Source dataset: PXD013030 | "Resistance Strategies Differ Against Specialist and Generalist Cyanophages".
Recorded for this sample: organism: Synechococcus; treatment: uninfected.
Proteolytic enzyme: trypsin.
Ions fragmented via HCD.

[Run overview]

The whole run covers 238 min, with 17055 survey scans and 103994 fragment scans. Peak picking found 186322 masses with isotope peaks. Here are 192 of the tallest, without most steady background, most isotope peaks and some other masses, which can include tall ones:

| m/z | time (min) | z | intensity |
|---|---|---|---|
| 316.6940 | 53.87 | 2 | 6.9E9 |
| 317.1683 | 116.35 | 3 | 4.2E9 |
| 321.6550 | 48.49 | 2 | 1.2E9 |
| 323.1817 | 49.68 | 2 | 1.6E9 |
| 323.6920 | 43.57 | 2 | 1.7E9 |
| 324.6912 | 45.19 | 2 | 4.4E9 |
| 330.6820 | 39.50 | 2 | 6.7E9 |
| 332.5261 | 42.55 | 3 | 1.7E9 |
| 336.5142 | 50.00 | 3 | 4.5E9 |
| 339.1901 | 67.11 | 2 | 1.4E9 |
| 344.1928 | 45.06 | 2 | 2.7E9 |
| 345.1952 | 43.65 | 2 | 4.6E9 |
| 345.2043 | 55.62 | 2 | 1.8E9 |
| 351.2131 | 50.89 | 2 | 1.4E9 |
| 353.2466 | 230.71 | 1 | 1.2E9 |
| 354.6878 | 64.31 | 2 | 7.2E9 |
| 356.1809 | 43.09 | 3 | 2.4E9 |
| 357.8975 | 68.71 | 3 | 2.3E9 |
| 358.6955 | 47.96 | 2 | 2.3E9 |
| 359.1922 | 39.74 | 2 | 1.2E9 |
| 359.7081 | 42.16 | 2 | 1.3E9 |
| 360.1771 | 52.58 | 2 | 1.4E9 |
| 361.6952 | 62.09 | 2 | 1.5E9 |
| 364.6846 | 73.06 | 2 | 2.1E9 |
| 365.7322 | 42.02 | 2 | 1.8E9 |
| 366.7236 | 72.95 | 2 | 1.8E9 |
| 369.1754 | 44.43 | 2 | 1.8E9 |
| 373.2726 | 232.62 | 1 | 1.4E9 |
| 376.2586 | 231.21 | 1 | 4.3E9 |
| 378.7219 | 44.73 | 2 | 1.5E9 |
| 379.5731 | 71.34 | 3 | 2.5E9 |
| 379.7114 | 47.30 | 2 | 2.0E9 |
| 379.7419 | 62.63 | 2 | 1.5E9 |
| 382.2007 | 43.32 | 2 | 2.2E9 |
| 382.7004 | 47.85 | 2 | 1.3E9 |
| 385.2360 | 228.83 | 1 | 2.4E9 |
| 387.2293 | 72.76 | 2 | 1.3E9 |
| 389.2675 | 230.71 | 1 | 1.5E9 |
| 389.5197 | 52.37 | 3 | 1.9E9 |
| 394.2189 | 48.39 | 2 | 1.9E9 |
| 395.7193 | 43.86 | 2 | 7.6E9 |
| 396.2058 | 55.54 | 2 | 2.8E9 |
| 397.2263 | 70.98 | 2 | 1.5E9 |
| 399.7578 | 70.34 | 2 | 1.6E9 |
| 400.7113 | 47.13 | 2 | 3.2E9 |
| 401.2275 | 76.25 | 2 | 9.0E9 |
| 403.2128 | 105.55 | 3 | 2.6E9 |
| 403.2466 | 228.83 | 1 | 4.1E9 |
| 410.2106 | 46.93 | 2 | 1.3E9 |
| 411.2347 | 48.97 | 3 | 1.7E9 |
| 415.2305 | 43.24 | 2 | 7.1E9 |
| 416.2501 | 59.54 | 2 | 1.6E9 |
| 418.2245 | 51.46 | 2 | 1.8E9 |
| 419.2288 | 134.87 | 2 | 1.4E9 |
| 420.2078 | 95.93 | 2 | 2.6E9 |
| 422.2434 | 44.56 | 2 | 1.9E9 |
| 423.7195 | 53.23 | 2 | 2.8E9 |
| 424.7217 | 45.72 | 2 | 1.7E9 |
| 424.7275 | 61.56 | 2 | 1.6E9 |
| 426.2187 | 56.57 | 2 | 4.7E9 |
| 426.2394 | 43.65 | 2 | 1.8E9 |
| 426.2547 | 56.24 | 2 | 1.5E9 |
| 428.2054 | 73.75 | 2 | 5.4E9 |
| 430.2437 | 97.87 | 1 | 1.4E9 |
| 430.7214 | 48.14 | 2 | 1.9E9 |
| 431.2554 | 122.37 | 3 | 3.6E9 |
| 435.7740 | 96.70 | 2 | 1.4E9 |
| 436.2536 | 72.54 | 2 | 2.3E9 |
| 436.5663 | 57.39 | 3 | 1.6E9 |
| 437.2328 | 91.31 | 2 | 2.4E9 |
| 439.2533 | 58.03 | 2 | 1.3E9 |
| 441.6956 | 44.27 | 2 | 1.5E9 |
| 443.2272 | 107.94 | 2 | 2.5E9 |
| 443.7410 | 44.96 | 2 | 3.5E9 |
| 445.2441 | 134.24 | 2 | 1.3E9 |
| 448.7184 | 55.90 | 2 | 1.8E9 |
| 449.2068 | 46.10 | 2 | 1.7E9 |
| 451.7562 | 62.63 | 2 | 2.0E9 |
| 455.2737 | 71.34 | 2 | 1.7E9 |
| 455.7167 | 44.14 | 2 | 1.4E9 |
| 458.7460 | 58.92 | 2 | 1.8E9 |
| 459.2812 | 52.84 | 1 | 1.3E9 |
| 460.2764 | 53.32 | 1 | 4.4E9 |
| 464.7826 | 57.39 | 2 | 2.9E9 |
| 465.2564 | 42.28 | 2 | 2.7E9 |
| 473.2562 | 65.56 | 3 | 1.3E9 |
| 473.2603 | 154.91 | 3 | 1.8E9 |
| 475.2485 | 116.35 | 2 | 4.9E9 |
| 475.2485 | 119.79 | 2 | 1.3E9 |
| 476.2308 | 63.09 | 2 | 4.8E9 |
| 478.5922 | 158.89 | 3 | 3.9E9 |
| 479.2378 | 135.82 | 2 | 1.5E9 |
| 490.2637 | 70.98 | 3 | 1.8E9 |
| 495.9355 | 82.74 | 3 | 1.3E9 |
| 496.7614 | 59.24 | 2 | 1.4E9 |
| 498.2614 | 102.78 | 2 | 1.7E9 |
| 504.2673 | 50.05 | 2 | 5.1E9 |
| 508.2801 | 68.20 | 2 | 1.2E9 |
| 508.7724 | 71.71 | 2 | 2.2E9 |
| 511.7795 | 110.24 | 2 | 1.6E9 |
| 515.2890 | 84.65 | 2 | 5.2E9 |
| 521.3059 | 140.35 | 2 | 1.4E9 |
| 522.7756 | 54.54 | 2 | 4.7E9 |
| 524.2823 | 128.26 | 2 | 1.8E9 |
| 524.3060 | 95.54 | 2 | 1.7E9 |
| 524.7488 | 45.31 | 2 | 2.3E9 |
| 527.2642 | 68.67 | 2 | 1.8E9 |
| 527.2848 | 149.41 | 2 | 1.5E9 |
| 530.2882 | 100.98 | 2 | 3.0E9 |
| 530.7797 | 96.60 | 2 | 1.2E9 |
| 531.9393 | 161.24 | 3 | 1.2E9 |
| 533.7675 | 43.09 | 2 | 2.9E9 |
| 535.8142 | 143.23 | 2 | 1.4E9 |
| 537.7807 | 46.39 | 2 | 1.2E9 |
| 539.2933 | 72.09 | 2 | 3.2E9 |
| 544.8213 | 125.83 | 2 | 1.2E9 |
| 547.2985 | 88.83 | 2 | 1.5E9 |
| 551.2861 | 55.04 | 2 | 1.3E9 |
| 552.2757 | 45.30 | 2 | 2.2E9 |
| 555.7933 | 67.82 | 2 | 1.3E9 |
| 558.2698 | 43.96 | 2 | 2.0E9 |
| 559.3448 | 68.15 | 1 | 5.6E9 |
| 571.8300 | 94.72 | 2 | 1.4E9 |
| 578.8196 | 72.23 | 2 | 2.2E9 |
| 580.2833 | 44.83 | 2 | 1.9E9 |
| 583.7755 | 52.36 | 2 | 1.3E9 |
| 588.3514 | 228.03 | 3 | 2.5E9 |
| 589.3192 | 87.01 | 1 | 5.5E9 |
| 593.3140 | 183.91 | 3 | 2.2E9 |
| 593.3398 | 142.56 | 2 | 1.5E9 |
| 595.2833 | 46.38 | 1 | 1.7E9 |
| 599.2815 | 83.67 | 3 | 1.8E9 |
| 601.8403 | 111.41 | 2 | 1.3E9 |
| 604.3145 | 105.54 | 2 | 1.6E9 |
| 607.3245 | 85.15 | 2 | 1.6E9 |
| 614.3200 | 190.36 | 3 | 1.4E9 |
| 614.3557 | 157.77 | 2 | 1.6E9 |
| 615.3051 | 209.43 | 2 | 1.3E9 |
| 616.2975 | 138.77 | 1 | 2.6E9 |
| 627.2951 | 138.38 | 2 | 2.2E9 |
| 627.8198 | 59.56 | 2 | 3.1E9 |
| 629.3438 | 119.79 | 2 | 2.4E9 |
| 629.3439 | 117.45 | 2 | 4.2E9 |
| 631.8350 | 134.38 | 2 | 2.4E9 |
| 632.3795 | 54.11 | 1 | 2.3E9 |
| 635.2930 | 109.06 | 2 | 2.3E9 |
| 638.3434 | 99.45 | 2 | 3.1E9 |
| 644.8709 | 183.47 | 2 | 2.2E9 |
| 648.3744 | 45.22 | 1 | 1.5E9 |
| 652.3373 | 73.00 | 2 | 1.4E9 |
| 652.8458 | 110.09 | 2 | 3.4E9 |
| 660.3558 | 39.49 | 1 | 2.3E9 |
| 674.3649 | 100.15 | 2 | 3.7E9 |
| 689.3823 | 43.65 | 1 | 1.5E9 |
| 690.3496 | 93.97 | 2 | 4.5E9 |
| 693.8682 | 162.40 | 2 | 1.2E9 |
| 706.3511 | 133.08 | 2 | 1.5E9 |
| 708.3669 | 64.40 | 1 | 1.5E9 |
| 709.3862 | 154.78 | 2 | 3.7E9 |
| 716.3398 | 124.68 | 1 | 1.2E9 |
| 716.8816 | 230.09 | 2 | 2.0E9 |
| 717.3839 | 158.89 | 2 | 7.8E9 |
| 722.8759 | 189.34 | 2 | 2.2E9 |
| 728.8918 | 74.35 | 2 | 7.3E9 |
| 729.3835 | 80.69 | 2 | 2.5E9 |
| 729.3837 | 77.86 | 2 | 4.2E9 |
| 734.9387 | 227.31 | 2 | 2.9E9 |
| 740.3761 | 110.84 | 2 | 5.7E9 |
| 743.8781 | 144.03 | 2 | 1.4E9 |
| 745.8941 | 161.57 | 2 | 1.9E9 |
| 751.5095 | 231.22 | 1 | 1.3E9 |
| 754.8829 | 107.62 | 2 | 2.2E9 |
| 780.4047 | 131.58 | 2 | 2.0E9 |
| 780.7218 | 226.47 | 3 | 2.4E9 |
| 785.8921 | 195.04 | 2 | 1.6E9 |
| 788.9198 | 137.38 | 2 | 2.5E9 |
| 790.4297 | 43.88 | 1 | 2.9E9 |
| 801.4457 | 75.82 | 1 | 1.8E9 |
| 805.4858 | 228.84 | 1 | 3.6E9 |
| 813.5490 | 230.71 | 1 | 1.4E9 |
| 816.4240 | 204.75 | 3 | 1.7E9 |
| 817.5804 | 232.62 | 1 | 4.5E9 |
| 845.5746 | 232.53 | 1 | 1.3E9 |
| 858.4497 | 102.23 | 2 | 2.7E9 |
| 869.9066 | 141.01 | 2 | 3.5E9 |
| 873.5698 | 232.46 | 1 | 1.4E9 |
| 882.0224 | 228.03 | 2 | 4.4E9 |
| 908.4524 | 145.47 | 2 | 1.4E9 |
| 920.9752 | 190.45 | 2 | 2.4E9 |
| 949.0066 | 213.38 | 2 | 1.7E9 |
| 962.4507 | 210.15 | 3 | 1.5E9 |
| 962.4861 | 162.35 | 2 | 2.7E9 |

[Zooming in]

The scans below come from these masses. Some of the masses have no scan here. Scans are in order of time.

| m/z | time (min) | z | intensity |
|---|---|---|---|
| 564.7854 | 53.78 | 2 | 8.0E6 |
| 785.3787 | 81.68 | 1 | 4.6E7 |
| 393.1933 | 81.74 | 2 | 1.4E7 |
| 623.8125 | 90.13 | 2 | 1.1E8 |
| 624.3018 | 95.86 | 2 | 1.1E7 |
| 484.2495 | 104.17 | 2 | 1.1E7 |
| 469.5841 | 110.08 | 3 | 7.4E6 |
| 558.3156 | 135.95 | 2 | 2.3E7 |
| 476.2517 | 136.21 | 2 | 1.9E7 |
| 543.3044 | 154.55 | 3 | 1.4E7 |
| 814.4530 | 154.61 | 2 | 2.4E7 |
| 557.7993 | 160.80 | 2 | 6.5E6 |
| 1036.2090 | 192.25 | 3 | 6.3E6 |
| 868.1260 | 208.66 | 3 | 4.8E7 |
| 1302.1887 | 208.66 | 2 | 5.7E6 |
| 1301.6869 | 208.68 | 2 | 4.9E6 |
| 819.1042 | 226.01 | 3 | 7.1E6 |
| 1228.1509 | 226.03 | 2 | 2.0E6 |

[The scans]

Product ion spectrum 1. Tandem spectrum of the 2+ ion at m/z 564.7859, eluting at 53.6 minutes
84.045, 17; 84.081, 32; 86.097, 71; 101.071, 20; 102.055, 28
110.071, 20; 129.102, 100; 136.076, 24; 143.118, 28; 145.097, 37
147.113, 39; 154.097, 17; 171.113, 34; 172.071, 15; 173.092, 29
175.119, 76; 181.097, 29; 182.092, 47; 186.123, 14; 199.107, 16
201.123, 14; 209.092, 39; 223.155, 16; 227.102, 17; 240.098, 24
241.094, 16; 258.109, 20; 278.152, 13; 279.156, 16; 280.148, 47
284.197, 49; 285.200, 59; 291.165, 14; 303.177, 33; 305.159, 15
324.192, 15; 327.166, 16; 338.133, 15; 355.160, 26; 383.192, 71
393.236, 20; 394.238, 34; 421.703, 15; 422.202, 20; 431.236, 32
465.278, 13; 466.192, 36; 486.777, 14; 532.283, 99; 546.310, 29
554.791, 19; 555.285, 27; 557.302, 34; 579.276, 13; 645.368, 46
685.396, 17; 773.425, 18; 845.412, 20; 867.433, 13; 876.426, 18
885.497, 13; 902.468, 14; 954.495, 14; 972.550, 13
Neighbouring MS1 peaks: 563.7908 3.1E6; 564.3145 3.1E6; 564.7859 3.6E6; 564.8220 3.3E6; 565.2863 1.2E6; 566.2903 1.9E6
Assignments: y1+ (175.119); y2+ (303.177); y3+ (431.236); y4+ (532.283); y5+ (645.368); y6+ (773.425); y7+ (902.468); b2+ (227.102); b2-H2O+ (209.092); b3-H2O+ (338.133); b4-H2O+ (466.192); b5-H2O+ (579.276); a1+ (102.055); a2+ (199.107); int(PEQ) (355.160); immonium E-H2O (84.045); immonium L/I (86.097); immonium Q (101.071)
Best candidate: EPEQLTQQR
Reliability: 0.99
Could also be: none in contention

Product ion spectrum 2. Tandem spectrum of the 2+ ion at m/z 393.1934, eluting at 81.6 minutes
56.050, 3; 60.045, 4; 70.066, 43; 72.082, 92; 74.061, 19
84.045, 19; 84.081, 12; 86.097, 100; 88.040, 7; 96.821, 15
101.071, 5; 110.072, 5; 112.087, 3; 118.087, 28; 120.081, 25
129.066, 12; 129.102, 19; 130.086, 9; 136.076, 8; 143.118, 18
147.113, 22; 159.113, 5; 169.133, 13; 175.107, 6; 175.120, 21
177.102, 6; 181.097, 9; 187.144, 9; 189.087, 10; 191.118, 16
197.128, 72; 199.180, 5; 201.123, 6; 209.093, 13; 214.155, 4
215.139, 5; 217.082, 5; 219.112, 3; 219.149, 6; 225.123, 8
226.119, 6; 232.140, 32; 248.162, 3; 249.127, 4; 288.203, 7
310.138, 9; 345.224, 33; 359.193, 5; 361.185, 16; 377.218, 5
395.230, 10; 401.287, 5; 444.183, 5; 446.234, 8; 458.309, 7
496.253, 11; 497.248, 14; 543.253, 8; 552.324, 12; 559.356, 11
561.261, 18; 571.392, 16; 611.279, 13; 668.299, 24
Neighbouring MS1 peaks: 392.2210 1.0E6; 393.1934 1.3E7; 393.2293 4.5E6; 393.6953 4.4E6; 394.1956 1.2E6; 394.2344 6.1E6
Assignments: y1+ (118.087); y2+ (175.107); y4+ (446.234); y5+ (561.261); b2+ (225.123); b4+ (496.253); b5+ (611.279); b6+ (668.299); y5-H2O+ (543.253); a1+ (84.045); a2+ (197.128); int(DRDG) (444.183); immonium V (72.082); immonium L/I (86.097); immonium D (88.040); immonium Q (101.071); immonium R-NH3 (112.087)
Best candidate: (pyro)-QIDRDGV
Reliability: 0.99
Could also be: none in contention

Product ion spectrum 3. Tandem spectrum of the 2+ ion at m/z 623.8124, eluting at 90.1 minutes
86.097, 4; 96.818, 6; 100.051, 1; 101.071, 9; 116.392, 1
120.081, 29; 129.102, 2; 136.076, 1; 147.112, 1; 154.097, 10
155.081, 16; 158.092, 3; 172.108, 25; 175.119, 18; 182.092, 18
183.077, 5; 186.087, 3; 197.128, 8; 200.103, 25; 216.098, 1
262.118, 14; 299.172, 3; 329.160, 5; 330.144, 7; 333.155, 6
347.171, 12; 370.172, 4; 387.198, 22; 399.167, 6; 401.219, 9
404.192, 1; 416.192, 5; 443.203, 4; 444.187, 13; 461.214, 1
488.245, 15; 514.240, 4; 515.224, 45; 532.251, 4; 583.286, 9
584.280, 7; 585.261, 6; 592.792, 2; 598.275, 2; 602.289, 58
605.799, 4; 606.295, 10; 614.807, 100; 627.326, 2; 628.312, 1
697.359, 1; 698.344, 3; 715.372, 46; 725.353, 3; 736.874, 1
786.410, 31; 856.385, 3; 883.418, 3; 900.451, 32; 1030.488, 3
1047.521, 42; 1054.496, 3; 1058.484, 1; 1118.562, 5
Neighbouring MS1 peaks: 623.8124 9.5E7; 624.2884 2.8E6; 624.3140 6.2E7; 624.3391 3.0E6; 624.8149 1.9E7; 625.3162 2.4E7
Assignments: y1+ (175.119); y3+ (387.198); y4+ (488.245); y5+ (602.289); y6+ (715.372); y7+ (786.410); y8+ (900.451); y9+ (1047.521); y10+ (1118.562); b2+ (200.103); b3+ (347.171); b4+ (461.214); b5+ (532.251); y1-NH3+ (158.092); y3-NH3+ (370.172); y5-H2O+ (584.280); y5-NH3+ (585.261); y6-H2O+ (697.359); y6-NH3+ (698.344); y8-NH3+ (883.418); y9-NH3+ (1030.488); b2-H2O+ (182.092); b2-NH3+ (183.077); b3-H2O+ (329.160); b3-NH3+ (330.144); b4-H2O+ (443.203); b4-NH3+ (444.187); b5-H2O+ (514.240); b5-NH3+ (515.224); b6-H2O+ (627.326); b6-NH3+ (628.312); b10-H2O+ (1054.496); a1+ (101.071); a2+ (172.108); p-H2O++ (614.807); int(NA) (186.087); int(NT) (216.098); int(FN) (262.118); int(NAI) (299.172); int(AFN) (333.155); int(AFNA) (404.192); immonium L/I (86.097); immonium F (120.081)
Best candidate: QAFNAINTPDR
Reliability: 0.99
Could also be: none in contention

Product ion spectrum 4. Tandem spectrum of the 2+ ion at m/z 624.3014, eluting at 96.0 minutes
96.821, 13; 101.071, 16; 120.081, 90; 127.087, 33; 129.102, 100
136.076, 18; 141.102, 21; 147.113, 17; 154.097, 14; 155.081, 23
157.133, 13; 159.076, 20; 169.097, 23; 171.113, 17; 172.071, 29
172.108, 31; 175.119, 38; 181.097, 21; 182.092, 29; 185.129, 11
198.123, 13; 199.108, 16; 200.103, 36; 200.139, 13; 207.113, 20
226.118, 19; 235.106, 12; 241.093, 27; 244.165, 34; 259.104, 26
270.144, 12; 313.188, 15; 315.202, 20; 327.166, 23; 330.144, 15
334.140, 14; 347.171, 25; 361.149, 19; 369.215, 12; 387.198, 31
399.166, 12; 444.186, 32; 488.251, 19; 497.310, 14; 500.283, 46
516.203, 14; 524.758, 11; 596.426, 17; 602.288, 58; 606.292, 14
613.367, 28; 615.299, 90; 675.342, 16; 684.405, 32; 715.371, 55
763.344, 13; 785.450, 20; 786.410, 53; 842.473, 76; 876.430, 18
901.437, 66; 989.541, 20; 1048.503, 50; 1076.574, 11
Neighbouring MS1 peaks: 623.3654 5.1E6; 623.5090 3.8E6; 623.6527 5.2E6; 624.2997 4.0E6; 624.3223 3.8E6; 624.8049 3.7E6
Relative to scan 3, this peptide measures about 0.98 Da heavier. Recurring here: scan 3's b2+, b3+, y1+, y3+, y4+, y5+, y6+ and y7+. Shifted by that mass: that scan's y8+ to 901.437, y9+ to 1048.503.
Assignments: y1+ (175.119); y3+ (387.198); y4+ (488.251); y5+ (602.288); y6+ (715.371); y7+ (786.410); y8+ (901.437); y9+ (1048.503); y9++ (524.758); b2+ (200.103); b3+ (347.171); b2-H2O+ (182.092); b3-NH3+ (330.144); b4-H2O+ (444.186); a1+ (101.071); a2+ (172.108); p-H2O++ (615.299); int(AI-CO) (157.133); int(TP-CO) (171.113); int(TP-H2O) (181.097); int(AI) (185.129); int(TP) (199.108); int(AFN(deam)) (334.140); immonium F (120.081)
Best candidate: QAFN(deam)AINTPDR
Reliability: 0.99
Could also be: none in contention

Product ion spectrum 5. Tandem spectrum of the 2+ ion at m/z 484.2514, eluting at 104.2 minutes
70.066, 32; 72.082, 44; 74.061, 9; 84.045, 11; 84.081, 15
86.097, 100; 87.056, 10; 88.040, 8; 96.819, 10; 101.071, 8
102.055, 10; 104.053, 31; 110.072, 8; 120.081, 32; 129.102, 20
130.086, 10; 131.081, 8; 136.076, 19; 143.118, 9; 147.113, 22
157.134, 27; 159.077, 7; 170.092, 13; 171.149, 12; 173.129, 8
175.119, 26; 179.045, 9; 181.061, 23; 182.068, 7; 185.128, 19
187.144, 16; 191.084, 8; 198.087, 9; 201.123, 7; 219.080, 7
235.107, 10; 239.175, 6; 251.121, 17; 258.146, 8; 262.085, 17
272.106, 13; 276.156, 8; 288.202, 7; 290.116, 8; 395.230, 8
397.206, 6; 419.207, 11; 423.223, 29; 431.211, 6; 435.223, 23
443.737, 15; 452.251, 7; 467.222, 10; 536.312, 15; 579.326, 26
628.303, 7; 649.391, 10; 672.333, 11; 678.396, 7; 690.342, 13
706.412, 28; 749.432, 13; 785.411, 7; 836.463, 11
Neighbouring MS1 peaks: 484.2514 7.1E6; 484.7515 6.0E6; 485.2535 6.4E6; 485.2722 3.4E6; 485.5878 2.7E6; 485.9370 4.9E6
Assignments: y1+ (147.113); y2+ (276.156); y3+ (423.223); y4+ (536.312); y5+ (649.391); y6+ (706.412); b2+ (262.085); y1-H2O+ (129.102); y1-NH3+ (130.086); y2-H2O+ (258.146); b2-CH4SO+ (198.087); a1+ (87.056); p-CH4SO++ (452.251); immonium E-H2O (84.045); immonium K-NH3 (84.081); immonium L/I (86.097); immonium E (102.055); immonium M (104.053); immonium F (120.081)
Best candidate: NM(ox)GLIFEK
Reliability: 0.99
Could also be: none in contention

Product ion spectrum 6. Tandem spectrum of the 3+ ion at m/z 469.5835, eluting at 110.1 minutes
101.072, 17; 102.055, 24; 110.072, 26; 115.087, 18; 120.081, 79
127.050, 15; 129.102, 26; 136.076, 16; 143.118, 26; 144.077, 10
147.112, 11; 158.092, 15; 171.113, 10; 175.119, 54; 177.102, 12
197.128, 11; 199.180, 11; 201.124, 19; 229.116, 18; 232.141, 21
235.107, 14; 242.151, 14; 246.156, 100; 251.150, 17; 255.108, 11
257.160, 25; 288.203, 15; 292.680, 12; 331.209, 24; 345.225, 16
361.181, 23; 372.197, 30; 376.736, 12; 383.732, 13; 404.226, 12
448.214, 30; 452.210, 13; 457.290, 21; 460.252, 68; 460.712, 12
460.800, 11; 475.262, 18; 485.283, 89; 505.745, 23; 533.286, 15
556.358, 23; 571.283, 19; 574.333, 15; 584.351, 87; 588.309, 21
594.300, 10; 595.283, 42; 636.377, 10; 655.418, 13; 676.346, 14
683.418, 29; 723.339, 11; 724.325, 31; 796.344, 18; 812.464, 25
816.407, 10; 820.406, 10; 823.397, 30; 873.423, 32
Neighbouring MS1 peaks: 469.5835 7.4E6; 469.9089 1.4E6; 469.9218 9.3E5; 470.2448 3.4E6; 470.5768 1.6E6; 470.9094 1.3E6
Assignments: y1+ (175.119); y2+ (246.156); y3+ (361.181); y4+ (448.214); y5+ (595.283); y6+ (724.325); y7+ (823.397); b3+ (372.197); b4+ (485.283); b5+ (584.351); b5++ (292.680); b6+ (683.418); b7+ (812.464); y1-NH3+ (158.092); a4+ (457.290); a5+ (556.358); int(VE-CO) (201.124); int(VE) (229.116); int(FS) (235.107); int(QL) (242.151); immonium Q (101.072); immonium E (102.055); immonium F (120.081)
Best candidate: RSQLVVEFSN(deam)AR
Reliability: 0.99
Could also be: none in contention

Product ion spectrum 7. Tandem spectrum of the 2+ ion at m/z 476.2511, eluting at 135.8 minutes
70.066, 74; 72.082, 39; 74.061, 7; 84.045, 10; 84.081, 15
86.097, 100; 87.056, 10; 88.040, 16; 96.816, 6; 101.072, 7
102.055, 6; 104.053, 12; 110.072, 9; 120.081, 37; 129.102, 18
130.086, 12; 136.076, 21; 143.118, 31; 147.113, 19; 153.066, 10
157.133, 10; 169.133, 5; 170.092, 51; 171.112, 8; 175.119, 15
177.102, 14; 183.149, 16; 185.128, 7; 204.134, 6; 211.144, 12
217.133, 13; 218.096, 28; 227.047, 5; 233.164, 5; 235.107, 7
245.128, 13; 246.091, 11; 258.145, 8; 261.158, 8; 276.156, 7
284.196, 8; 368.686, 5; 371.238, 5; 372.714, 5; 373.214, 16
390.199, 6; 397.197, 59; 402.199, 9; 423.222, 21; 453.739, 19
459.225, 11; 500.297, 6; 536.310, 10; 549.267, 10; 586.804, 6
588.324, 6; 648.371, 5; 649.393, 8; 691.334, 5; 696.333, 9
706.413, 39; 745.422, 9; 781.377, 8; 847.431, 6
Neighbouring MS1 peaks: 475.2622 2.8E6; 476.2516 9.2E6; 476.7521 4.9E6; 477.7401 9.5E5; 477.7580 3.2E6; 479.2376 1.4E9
Relative to scan 5, this peptide measures about 16.00 Da lighter. Recurring here: that scan's y1+, y2+, y3+, y4+, y5+ and y6+. Shifted by that mass: scan 5's b2+ to 246.091.
Assignments: y1+ (147.113); y2+ (276.156); y3+ (423.222); y4+ (536.310); y5+ (649.393); y6+ (706.413); b2+ (246.091); y1-H2O+ (129.102); y1-NH3+ (130.086); y2-H2O+ (258.145); a1+ (87.056); a2+ (218.096); int(GLI) (284.196); immonium E-H2O (84.045); immonium K-NH3 (84.081); immonium L/I (86.097); immonium E (102.055); immonium M (104.053); immonium F (120.081)
Best candidate: NMGLIFEK
Reliability: 0.99
Could also be: none in contention

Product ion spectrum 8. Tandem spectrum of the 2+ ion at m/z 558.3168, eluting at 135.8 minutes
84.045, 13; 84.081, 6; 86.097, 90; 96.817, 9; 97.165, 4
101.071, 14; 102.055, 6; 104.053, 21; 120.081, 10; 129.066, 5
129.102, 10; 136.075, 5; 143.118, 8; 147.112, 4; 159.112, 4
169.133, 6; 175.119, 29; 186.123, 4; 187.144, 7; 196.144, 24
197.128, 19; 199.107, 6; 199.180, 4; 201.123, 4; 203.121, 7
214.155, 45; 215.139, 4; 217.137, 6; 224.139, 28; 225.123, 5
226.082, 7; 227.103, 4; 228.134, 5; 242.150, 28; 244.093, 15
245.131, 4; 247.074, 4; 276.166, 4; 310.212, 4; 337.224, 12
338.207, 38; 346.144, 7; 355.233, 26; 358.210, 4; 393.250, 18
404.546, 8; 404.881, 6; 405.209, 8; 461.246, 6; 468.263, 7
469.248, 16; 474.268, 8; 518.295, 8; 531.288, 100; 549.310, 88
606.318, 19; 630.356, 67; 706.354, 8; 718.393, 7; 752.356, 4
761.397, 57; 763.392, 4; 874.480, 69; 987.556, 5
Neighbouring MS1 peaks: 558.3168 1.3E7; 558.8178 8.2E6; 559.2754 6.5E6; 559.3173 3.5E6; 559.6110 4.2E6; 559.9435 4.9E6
Assignments: y1+ (175.119); y4+ (474.268); y5+ (531.288); y6+ (630.356); y7+ (761.397); y8+ (874.480); y9+ (987.556); b2+ (242.150); b3+ (355.233); b2-H2O+ (224.139); b2-NH3+ (225.123); b3-H2O+ (337.224); b3-NH3+ (338.207); b4-H2O+ (468.263); b4-NH3+ (469.248); a1+ (101.071); a2+ (214.155); p-H2O++ (549.310); int(LM-CO) (217.137); int(GGI) (228.134); int(LM) (245.131); immonium E-H2O (84.045); immonium L/I (86.097); immonium E (102.055); immonium M (104.053)
Best candidate: QLLMVGGIER
Reliability: 0.99
Could also be: none in contention

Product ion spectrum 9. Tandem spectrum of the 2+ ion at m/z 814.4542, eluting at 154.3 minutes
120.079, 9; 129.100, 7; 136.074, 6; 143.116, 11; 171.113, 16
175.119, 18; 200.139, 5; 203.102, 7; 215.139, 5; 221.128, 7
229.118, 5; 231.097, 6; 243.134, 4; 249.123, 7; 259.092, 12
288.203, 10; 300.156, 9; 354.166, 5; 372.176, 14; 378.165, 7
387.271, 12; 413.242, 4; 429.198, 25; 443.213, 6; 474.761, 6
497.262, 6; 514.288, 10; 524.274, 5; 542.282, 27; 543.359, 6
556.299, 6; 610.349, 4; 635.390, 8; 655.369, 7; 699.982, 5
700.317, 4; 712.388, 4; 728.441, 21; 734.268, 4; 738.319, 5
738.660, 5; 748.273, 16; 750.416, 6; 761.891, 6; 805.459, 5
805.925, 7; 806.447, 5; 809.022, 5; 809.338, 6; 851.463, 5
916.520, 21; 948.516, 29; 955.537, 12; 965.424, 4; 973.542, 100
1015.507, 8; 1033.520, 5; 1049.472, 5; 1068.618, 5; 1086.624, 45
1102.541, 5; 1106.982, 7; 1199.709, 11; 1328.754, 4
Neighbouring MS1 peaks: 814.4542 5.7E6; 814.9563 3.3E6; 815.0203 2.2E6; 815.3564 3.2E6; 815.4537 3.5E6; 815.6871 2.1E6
Assignments: y1+ (175.119); y2+ (288.203); y3+ (387.271); y5+ (543.359); y7+ (728.441); y9+ (916.520); y10+ (973.542); y11+ (1086.624); y12+ (1199.709); y13+ (1328.754); b2+ (171.113); b3+ (300.156); b4+ (429.198); b5+ (542.282); b6+ (655.369); b7+ (712.388); y10-H2O+ (955.537); y11-H2O+ (1068.618); b5-H2O+ (524.274); a2+ (143.116); a5+ (514.288); int(EL-CO) (215.139); int(VE) (229.118); int(EE-CO) (231.097); int(EL) (243.134); int(EE) (259.092); int(EEL-H2O) (354.166); int(EEL) (372.176); int(ELLG) (413.242)
Best candidate: AVEELLGTSGQGVVLR
Reliability: 0.99
Could also be: none in contention

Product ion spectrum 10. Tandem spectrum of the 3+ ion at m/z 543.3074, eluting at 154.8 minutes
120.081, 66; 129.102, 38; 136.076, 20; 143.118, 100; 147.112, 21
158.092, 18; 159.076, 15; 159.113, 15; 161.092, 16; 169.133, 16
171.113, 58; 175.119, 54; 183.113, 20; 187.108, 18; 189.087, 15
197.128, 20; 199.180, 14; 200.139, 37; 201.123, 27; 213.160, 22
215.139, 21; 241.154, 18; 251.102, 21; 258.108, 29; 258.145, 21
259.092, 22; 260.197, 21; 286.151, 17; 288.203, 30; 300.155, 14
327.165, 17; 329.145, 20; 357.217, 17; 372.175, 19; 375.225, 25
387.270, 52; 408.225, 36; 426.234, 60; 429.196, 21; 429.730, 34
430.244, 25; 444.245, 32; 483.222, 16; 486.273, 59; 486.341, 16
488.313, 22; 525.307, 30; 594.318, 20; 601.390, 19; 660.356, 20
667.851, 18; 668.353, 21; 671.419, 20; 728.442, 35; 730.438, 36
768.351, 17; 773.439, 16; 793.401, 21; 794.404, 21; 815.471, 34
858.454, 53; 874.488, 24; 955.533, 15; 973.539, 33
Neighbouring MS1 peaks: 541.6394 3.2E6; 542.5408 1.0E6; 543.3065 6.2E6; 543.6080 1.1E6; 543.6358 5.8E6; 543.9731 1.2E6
Same neutral mass as scan 9, at another charge and at about the same time. Recurring here: scan 9's b2+, b3+, b4+, y1+, y2+, y3+, y7+ and y10+.
Assignments: y1+ (175.119); y2+ (288.203); y3+ (387.270); y4+ (486.341); y6+ (671.419); y7+ (728.442); y8+ (815.471); y10+ (973.539); b2+ (171.113); b3+ (300.155); b4+ (429.196); y1-NH3+ (158.092); y10-H2O+ (955.533); a2+ (143.118); int(EEL) (372.175)
Best candidate: AVEELLGTSGQGVVLR
Reliability: 0.99
Could also be: none in contention

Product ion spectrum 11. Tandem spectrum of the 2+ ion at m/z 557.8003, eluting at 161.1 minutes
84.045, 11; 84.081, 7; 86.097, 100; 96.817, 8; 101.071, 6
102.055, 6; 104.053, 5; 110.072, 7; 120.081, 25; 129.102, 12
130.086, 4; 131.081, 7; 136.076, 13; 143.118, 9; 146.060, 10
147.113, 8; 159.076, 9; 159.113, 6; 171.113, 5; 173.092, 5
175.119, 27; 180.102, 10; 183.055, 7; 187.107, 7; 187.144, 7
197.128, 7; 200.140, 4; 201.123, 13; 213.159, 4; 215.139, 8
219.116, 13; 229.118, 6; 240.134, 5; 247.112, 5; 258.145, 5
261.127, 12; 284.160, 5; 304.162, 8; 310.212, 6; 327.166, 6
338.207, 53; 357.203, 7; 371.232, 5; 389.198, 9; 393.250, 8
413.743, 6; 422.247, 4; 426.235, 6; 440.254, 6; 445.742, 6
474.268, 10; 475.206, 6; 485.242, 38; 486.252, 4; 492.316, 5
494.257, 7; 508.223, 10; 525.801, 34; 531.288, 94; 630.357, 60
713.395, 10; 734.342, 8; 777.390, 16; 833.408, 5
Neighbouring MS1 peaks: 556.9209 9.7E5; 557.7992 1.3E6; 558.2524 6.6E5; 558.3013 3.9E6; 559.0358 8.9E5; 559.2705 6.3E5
Relative to scan 8, this peptide measures about 1.03 Da lighter. The peaks in common include scan 8's y1+, y4+, y5+ and y6+.
Assignments: y1+ (175.119); y2+ (304.162); y4+ (474.268); y5+ (531.288); y6+ (630.357); y7+ (777.390); y7++ (389.198); y8++ (445.742); b3+ (338.207); b4+ (485.242); y7-CH4SO+ (713.395); y7-CH4SO++ (357.203); y8-CH4SO++ (413.743); a1+ (84.045); a2+ (197.128); a3+ (310.212); p-CH4SO++ (525.801); int(GI-CO) (143.118); int(GI) (171.113); int(M(ox)V-CO) (219.116); int(M(ox)V) (247.112); int(LM(ox)) (261.127); immonium L/I (86.097); immonium Q (101.071); immonium E (102.055); immonium M (104.053)
Best candidate: (pyro)-QLLM(ox)VGGIER
Reliability: 0.99
Could also be: none in contention

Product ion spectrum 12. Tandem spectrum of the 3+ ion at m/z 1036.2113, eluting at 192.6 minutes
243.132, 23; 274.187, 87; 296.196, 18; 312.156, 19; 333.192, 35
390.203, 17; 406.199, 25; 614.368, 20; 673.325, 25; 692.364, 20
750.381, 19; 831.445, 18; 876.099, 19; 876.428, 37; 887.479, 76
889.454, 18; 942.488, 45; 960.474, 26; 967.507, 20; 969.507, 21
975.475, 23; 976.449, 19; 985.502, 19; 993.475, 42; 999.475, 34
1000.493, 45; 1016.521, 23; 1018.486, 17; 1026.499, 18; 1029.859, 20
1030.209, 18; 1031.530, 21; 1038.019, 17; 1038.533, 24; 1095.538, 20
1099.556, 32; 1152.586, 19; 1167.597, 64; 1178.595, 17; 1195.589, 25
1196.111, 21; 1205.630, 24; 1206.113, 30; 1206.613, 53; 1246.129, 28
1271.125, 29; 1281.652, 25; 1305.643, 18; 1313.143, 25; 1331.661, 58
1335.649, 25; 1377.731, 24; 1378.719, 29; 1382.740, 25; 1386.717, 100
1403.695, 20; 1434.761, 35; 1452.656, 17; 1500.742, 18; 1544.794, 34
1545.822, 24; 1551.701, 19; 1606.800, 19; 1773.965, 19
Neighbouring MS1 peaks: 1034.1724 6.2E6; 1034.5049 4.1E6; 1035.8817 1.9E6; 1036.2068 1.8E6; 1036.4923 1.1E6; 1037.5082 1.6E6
Assignments: y2+ (274.187); y8+ (942.488); y10+ (1167.597); y12+ (1377.731); y13+ (1434.761); y16+ (1773.965); y16++ (887.479); y18++ (1038.019); y19++ (1095.538); y21++ (1195.589); y22++ (1246.129); y23++ (1281.652); y25++ (1386.717); y26+++ (967.507); b3+ (333.192); b6+ (614.368); b12+ (1331.661); b18++ (969.507); y14-NH3+ (1545.822); p-NH3+++ (1029.859)
Best candidate: FGKPLATSLDWDPNKGPLPQPLIDDDVR with an M+2 precursor
Reliability: 0.90
Could also be: none in contention

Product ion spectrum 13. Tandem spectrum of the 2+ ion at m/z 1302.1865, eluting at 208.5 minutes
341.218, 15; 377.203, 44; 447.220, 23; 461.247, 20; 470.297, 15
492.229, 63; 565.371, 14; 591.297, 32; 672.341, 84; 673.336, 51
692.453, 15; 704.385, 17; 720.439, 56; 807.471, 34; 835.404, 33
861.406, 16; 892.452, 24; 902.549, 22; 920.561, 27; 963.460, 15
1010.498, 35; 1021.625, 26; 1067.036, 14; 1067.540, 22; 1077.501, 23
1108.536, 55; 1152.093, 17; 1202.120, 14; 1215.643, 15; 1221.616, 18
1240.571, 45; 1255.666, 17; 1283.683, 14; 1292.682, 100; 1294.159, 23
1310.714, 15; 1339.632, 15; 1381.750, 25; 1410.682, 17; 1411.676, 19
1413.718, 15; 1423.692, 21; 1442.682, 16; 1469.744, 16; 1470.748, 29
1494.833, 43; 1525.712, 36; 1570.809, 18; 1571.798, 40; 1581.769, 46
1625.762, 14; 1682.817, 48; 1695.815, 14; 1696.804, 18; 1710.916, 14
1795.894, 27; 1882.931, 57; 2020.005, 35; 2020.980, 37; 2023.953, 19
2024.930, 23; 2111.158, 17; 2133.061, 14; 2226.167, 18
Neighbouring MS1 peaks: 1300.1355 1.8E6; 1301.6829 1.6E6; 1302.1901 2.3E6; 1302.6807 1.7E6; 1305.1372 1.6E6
Assignments: y3+ (377.203); y4+ (492.229); y5+ (591.297); y6+ (704.385); y8+ (892.452); y10+ (1108.536); y11+ (1221.616); y13+ (1423.692); y15+ (1581.769); y16+ (1682.817); y17+ (1795.894); y18+ (1882.931); y19+ (2020.005); y19++ (1010.498); y20+ (2133.061); y20++ (1067.036); y22++ (1152.093); b5+ (470.297); b7+ (720.439); b8+ (807.471); b9+ (920.561); b13+ (1310.714); b14+ (1381.750); b15+ (1494.833); b17+ (1710.916); b21+ (2111.158); b22+ (2226.167); b6-H2O+ (565.371); b9-H2O+ (902.549); y20++ iso1 (1067.540)
Best candidate: VTVGILHSLTGTMAISESTLVDTEK with an M+1 precursor
Reliability: 0.99
Could also be: none in contention

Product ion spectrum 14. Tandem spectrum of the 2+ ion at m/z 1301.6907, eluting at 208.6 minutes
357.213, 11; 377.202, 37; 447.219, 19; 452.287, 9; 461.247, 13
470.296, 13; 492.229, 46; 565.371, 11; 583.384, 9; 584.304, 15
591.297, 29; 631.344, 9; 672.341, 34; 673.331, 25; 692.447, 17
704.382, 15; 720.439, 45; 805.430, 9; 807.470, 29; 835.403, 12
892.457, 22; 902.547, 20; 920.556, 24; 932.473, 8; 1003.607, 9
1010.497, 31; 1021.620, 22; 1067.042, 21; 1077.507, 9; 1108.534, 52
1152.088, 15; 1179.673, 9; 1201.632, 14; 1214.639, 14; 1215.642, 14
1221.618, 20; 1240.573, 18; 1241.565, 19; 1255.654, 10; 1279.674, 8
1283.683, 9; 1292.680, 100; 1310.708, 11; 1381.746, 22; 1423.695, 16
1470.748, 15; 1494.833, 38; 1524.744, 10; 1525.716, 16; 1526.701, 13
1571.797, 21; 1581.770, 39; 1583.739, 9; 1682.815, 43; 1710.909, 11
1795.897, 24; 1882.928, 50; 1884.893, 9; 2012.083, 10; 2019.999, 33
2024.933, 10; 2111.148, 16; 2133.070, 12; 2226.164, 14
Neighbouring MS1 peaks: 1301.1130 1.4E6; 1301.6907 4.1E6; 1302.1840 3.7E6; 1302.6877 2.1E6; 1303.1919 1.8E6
Assignments: y3+ (377.202); y4+ (492.229); y5+ (591.297); y6+ (704.382); y7+ (805.430); y8+ (892.457); y10+ (1108.534); y11+ (1221.618); y13+ (1423.695); y14+ (1524.744); y15+ (1581.770); y16+ (1682.815); y17+ (1795.897); y18+ (1882.928); y19+ (2019.999); y19++ (1010.497); y20+ (2133.070); y20++ (1067.042); y22++ (1152.088); y23++ (1201.632); b4+ (357.213); b5+ (470.296); b6+ (583.384); b7+ (720.439); b8+ (807.470); b9+ (920.556); b12+ (1179.673); b13+ (1310.708); b14+ (1381.746); b15+ (1494.833); b17+ (1710.909); b20+ (2012.083); b21+ (2111.148); b22+ (2226.164); b5-H2O+ (452.287); b6-H2O+ (565.371); b9-H2O+ (902.547); a7+ (692.447)
Best candidate: VTVGILHSLTGTMAISESTLVDTEK
Reliability: 0.99
Could also be: none in contention

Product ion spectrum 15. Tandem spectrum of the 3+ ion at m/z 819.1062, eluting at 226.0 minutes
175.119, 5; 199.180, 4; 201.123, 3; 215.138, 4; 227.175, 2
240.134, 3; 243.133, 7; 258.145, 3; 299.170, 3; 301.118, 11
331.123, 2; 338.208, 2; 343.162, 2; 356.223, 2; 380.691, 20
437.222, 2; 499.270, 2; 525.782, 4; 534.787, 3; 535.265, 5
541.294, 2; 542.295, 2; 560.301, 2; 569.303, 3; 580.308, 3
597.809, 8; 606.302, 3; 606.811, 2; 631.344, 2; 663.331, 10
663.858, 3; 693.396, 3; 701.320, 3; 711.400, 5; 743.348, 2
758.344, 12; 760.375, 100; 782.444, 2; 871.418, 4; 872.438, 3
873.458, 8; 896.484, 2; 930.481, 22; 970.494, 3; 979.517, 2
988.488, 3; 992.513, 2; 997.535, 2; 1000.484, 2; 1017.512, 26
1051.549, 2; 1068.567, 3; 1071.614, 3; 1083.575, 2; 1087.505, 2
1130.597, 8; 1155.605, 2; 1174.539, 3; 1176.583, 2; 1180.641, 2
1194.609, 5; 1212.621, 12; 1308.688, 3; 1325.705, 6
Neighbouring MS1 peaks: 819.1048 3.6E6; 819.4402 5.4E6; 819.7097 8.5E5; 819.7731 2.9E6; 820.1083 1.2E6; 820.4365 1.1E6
Assignments: y1+ (175.119); y5+ (535.265); y6+ (606.302); y8+ (760.375); y8++ (380.691); y9+ (873.458); y10+ (930.481); y11+ (1017.512); y12+ (1130.597); b2+ (243.133); b5+ (541.294); b7+ (711.400); b8+ (782.444); b9+ (896.484); b10+ (997.535); b11+ (1068.567); b12+ (1155.605); b13+ (1212.621); b14+ (1325.705); y8-NH3+ (743.348); y11-NH3+ (1000.484); b3-H2O+ (338.208); b6-H2O+ (580.308); b7-H2O+ (693.396); b10-H2O+ (979.517); b11-NH3+ (1051.549); b13-H2O+ (1194.609); b14-NH3+ (1308.688); a2+ (215.138); int(LI-CO) (199.180); int(LS) (201.123); int(LI) (227.175); int(SGL-H2O) (240.134); int(SGL) (258.145); int(IGQ) (299.170)
Best candidate: ELIGQGIANTASGLLSGLPGAGATMR
Reliability: 0.99
Could also be: none in contention

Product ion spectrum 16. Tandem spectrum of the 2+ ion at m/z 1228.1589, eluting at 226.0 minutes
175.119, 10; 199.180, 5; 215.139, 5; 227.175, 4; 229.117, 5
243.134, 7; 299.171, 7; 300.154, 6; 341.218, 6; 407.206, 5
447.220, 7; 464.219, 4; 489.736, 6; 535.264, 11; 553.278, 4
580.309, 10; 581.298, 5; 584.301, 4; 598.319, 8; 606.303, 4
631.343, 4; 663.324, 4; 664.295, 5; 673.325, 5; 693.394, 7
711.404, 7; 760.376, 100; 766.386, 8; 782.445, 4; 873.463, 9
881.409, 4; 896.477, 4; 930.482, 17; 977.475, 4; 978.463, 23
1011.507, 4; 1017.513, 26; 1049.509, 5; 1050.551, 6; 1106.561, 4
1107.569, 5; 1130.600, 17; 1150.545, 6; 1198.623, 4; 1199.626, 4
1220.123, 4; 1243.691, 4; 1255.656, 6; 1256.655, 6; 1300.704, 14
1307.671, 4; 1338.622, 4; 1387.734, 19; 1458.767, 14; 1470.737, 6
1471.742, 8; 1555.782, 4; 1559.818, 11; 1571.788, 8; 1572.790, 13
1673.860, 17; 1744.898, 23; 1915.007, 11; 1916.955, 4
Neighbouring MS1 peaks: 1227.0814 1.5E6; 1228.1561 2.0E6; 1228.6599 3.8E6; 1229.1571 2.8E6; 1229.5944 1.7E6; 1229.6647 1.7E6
Same neutral mass as scan 15, at another charge and at about the same time. Recurring here: that scan's y1+, y5+, y6+, y8+, y9+, y10+, y11+ and y12+.
Assignments: y1+ (175.119); y3+ (407.206); y5+ (535.264); y6+ (606.303); y7+ (663.324); y8+ (760.376); y9+ (873.463); y10+ (930.482); y11+ (1017.513); y12+ (1130.600); y13+ (1243.691); y14+ (1300.704); y15+ (1387.734); y16+ (1458.767); y17+ (1559.818); y18+ (1673.860); y19+ (1744.898); y21+ (1915.007); y23++ (1050.551); b2+ (243.134); b6+ (598.319); b7+ (711.404); b8+ (782.445); b9+ (896.477); b6-H2O+ (580.309); b6-NH3+ (581.298); b7-H2O+ (693.394); a2+ (215.139); int(LI-CO) (199.180); int(LI) (227.175); int(IGQ) (299.171)
Best candidate: ELIGQGIANTASGLLSGLPGAGATMR
Reliability: 0.90
Could also be: none in contention

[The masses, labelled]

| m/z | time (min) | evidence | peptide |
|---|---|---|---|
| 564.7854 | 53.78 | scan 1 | EPEQLTQQR |
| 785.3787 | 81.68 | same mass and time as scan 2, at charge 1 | (pyro)-QIDRDGV |
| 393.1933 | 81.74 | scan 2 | (pyro)-QIDRDGV |
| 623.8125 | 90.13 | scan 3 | QAFNAINTPDR |
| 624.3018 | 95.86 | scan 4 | QAFN(deam)AINTPDR |
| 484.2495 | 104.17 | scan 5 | NM(ox)GLIFEK |
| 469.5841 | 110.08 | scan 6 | RSQLVVEFSN(deam)AR |
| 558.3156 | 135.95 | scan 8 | QLLMVGGIER |
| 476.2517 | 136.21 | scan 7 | NMGLIFEK |
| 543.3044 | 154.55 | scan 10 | AVEELLGTSGQGVVLR |
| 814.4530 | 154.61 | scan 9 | AVEELLGTSGQGVVLR |
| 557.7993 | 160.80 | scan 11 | (pyro)-QLLM(ox)VGGIER |
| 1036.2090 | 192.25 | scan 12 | FGKPLATSLDWDPNKGPLPQPLIDDDVR with an M+2 precursor |
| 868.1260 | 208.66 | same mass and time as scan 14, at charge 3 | VTVGILHSLTGTMAISESTLVDTEK |
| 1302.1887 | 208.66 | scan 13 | VTVGILHSLTGTMAISESTLVDTEK with an M+1 precursor |
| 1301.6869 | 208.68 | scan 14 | VTVGILHSLTGTMAISESTLVDTEK |
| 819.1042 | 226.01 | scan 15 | ELIGQGIANTASGLLSGLPGAGATMR |
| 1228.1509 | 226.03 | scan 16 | ELIGQGIANTASGLLSGLPGAGATMR |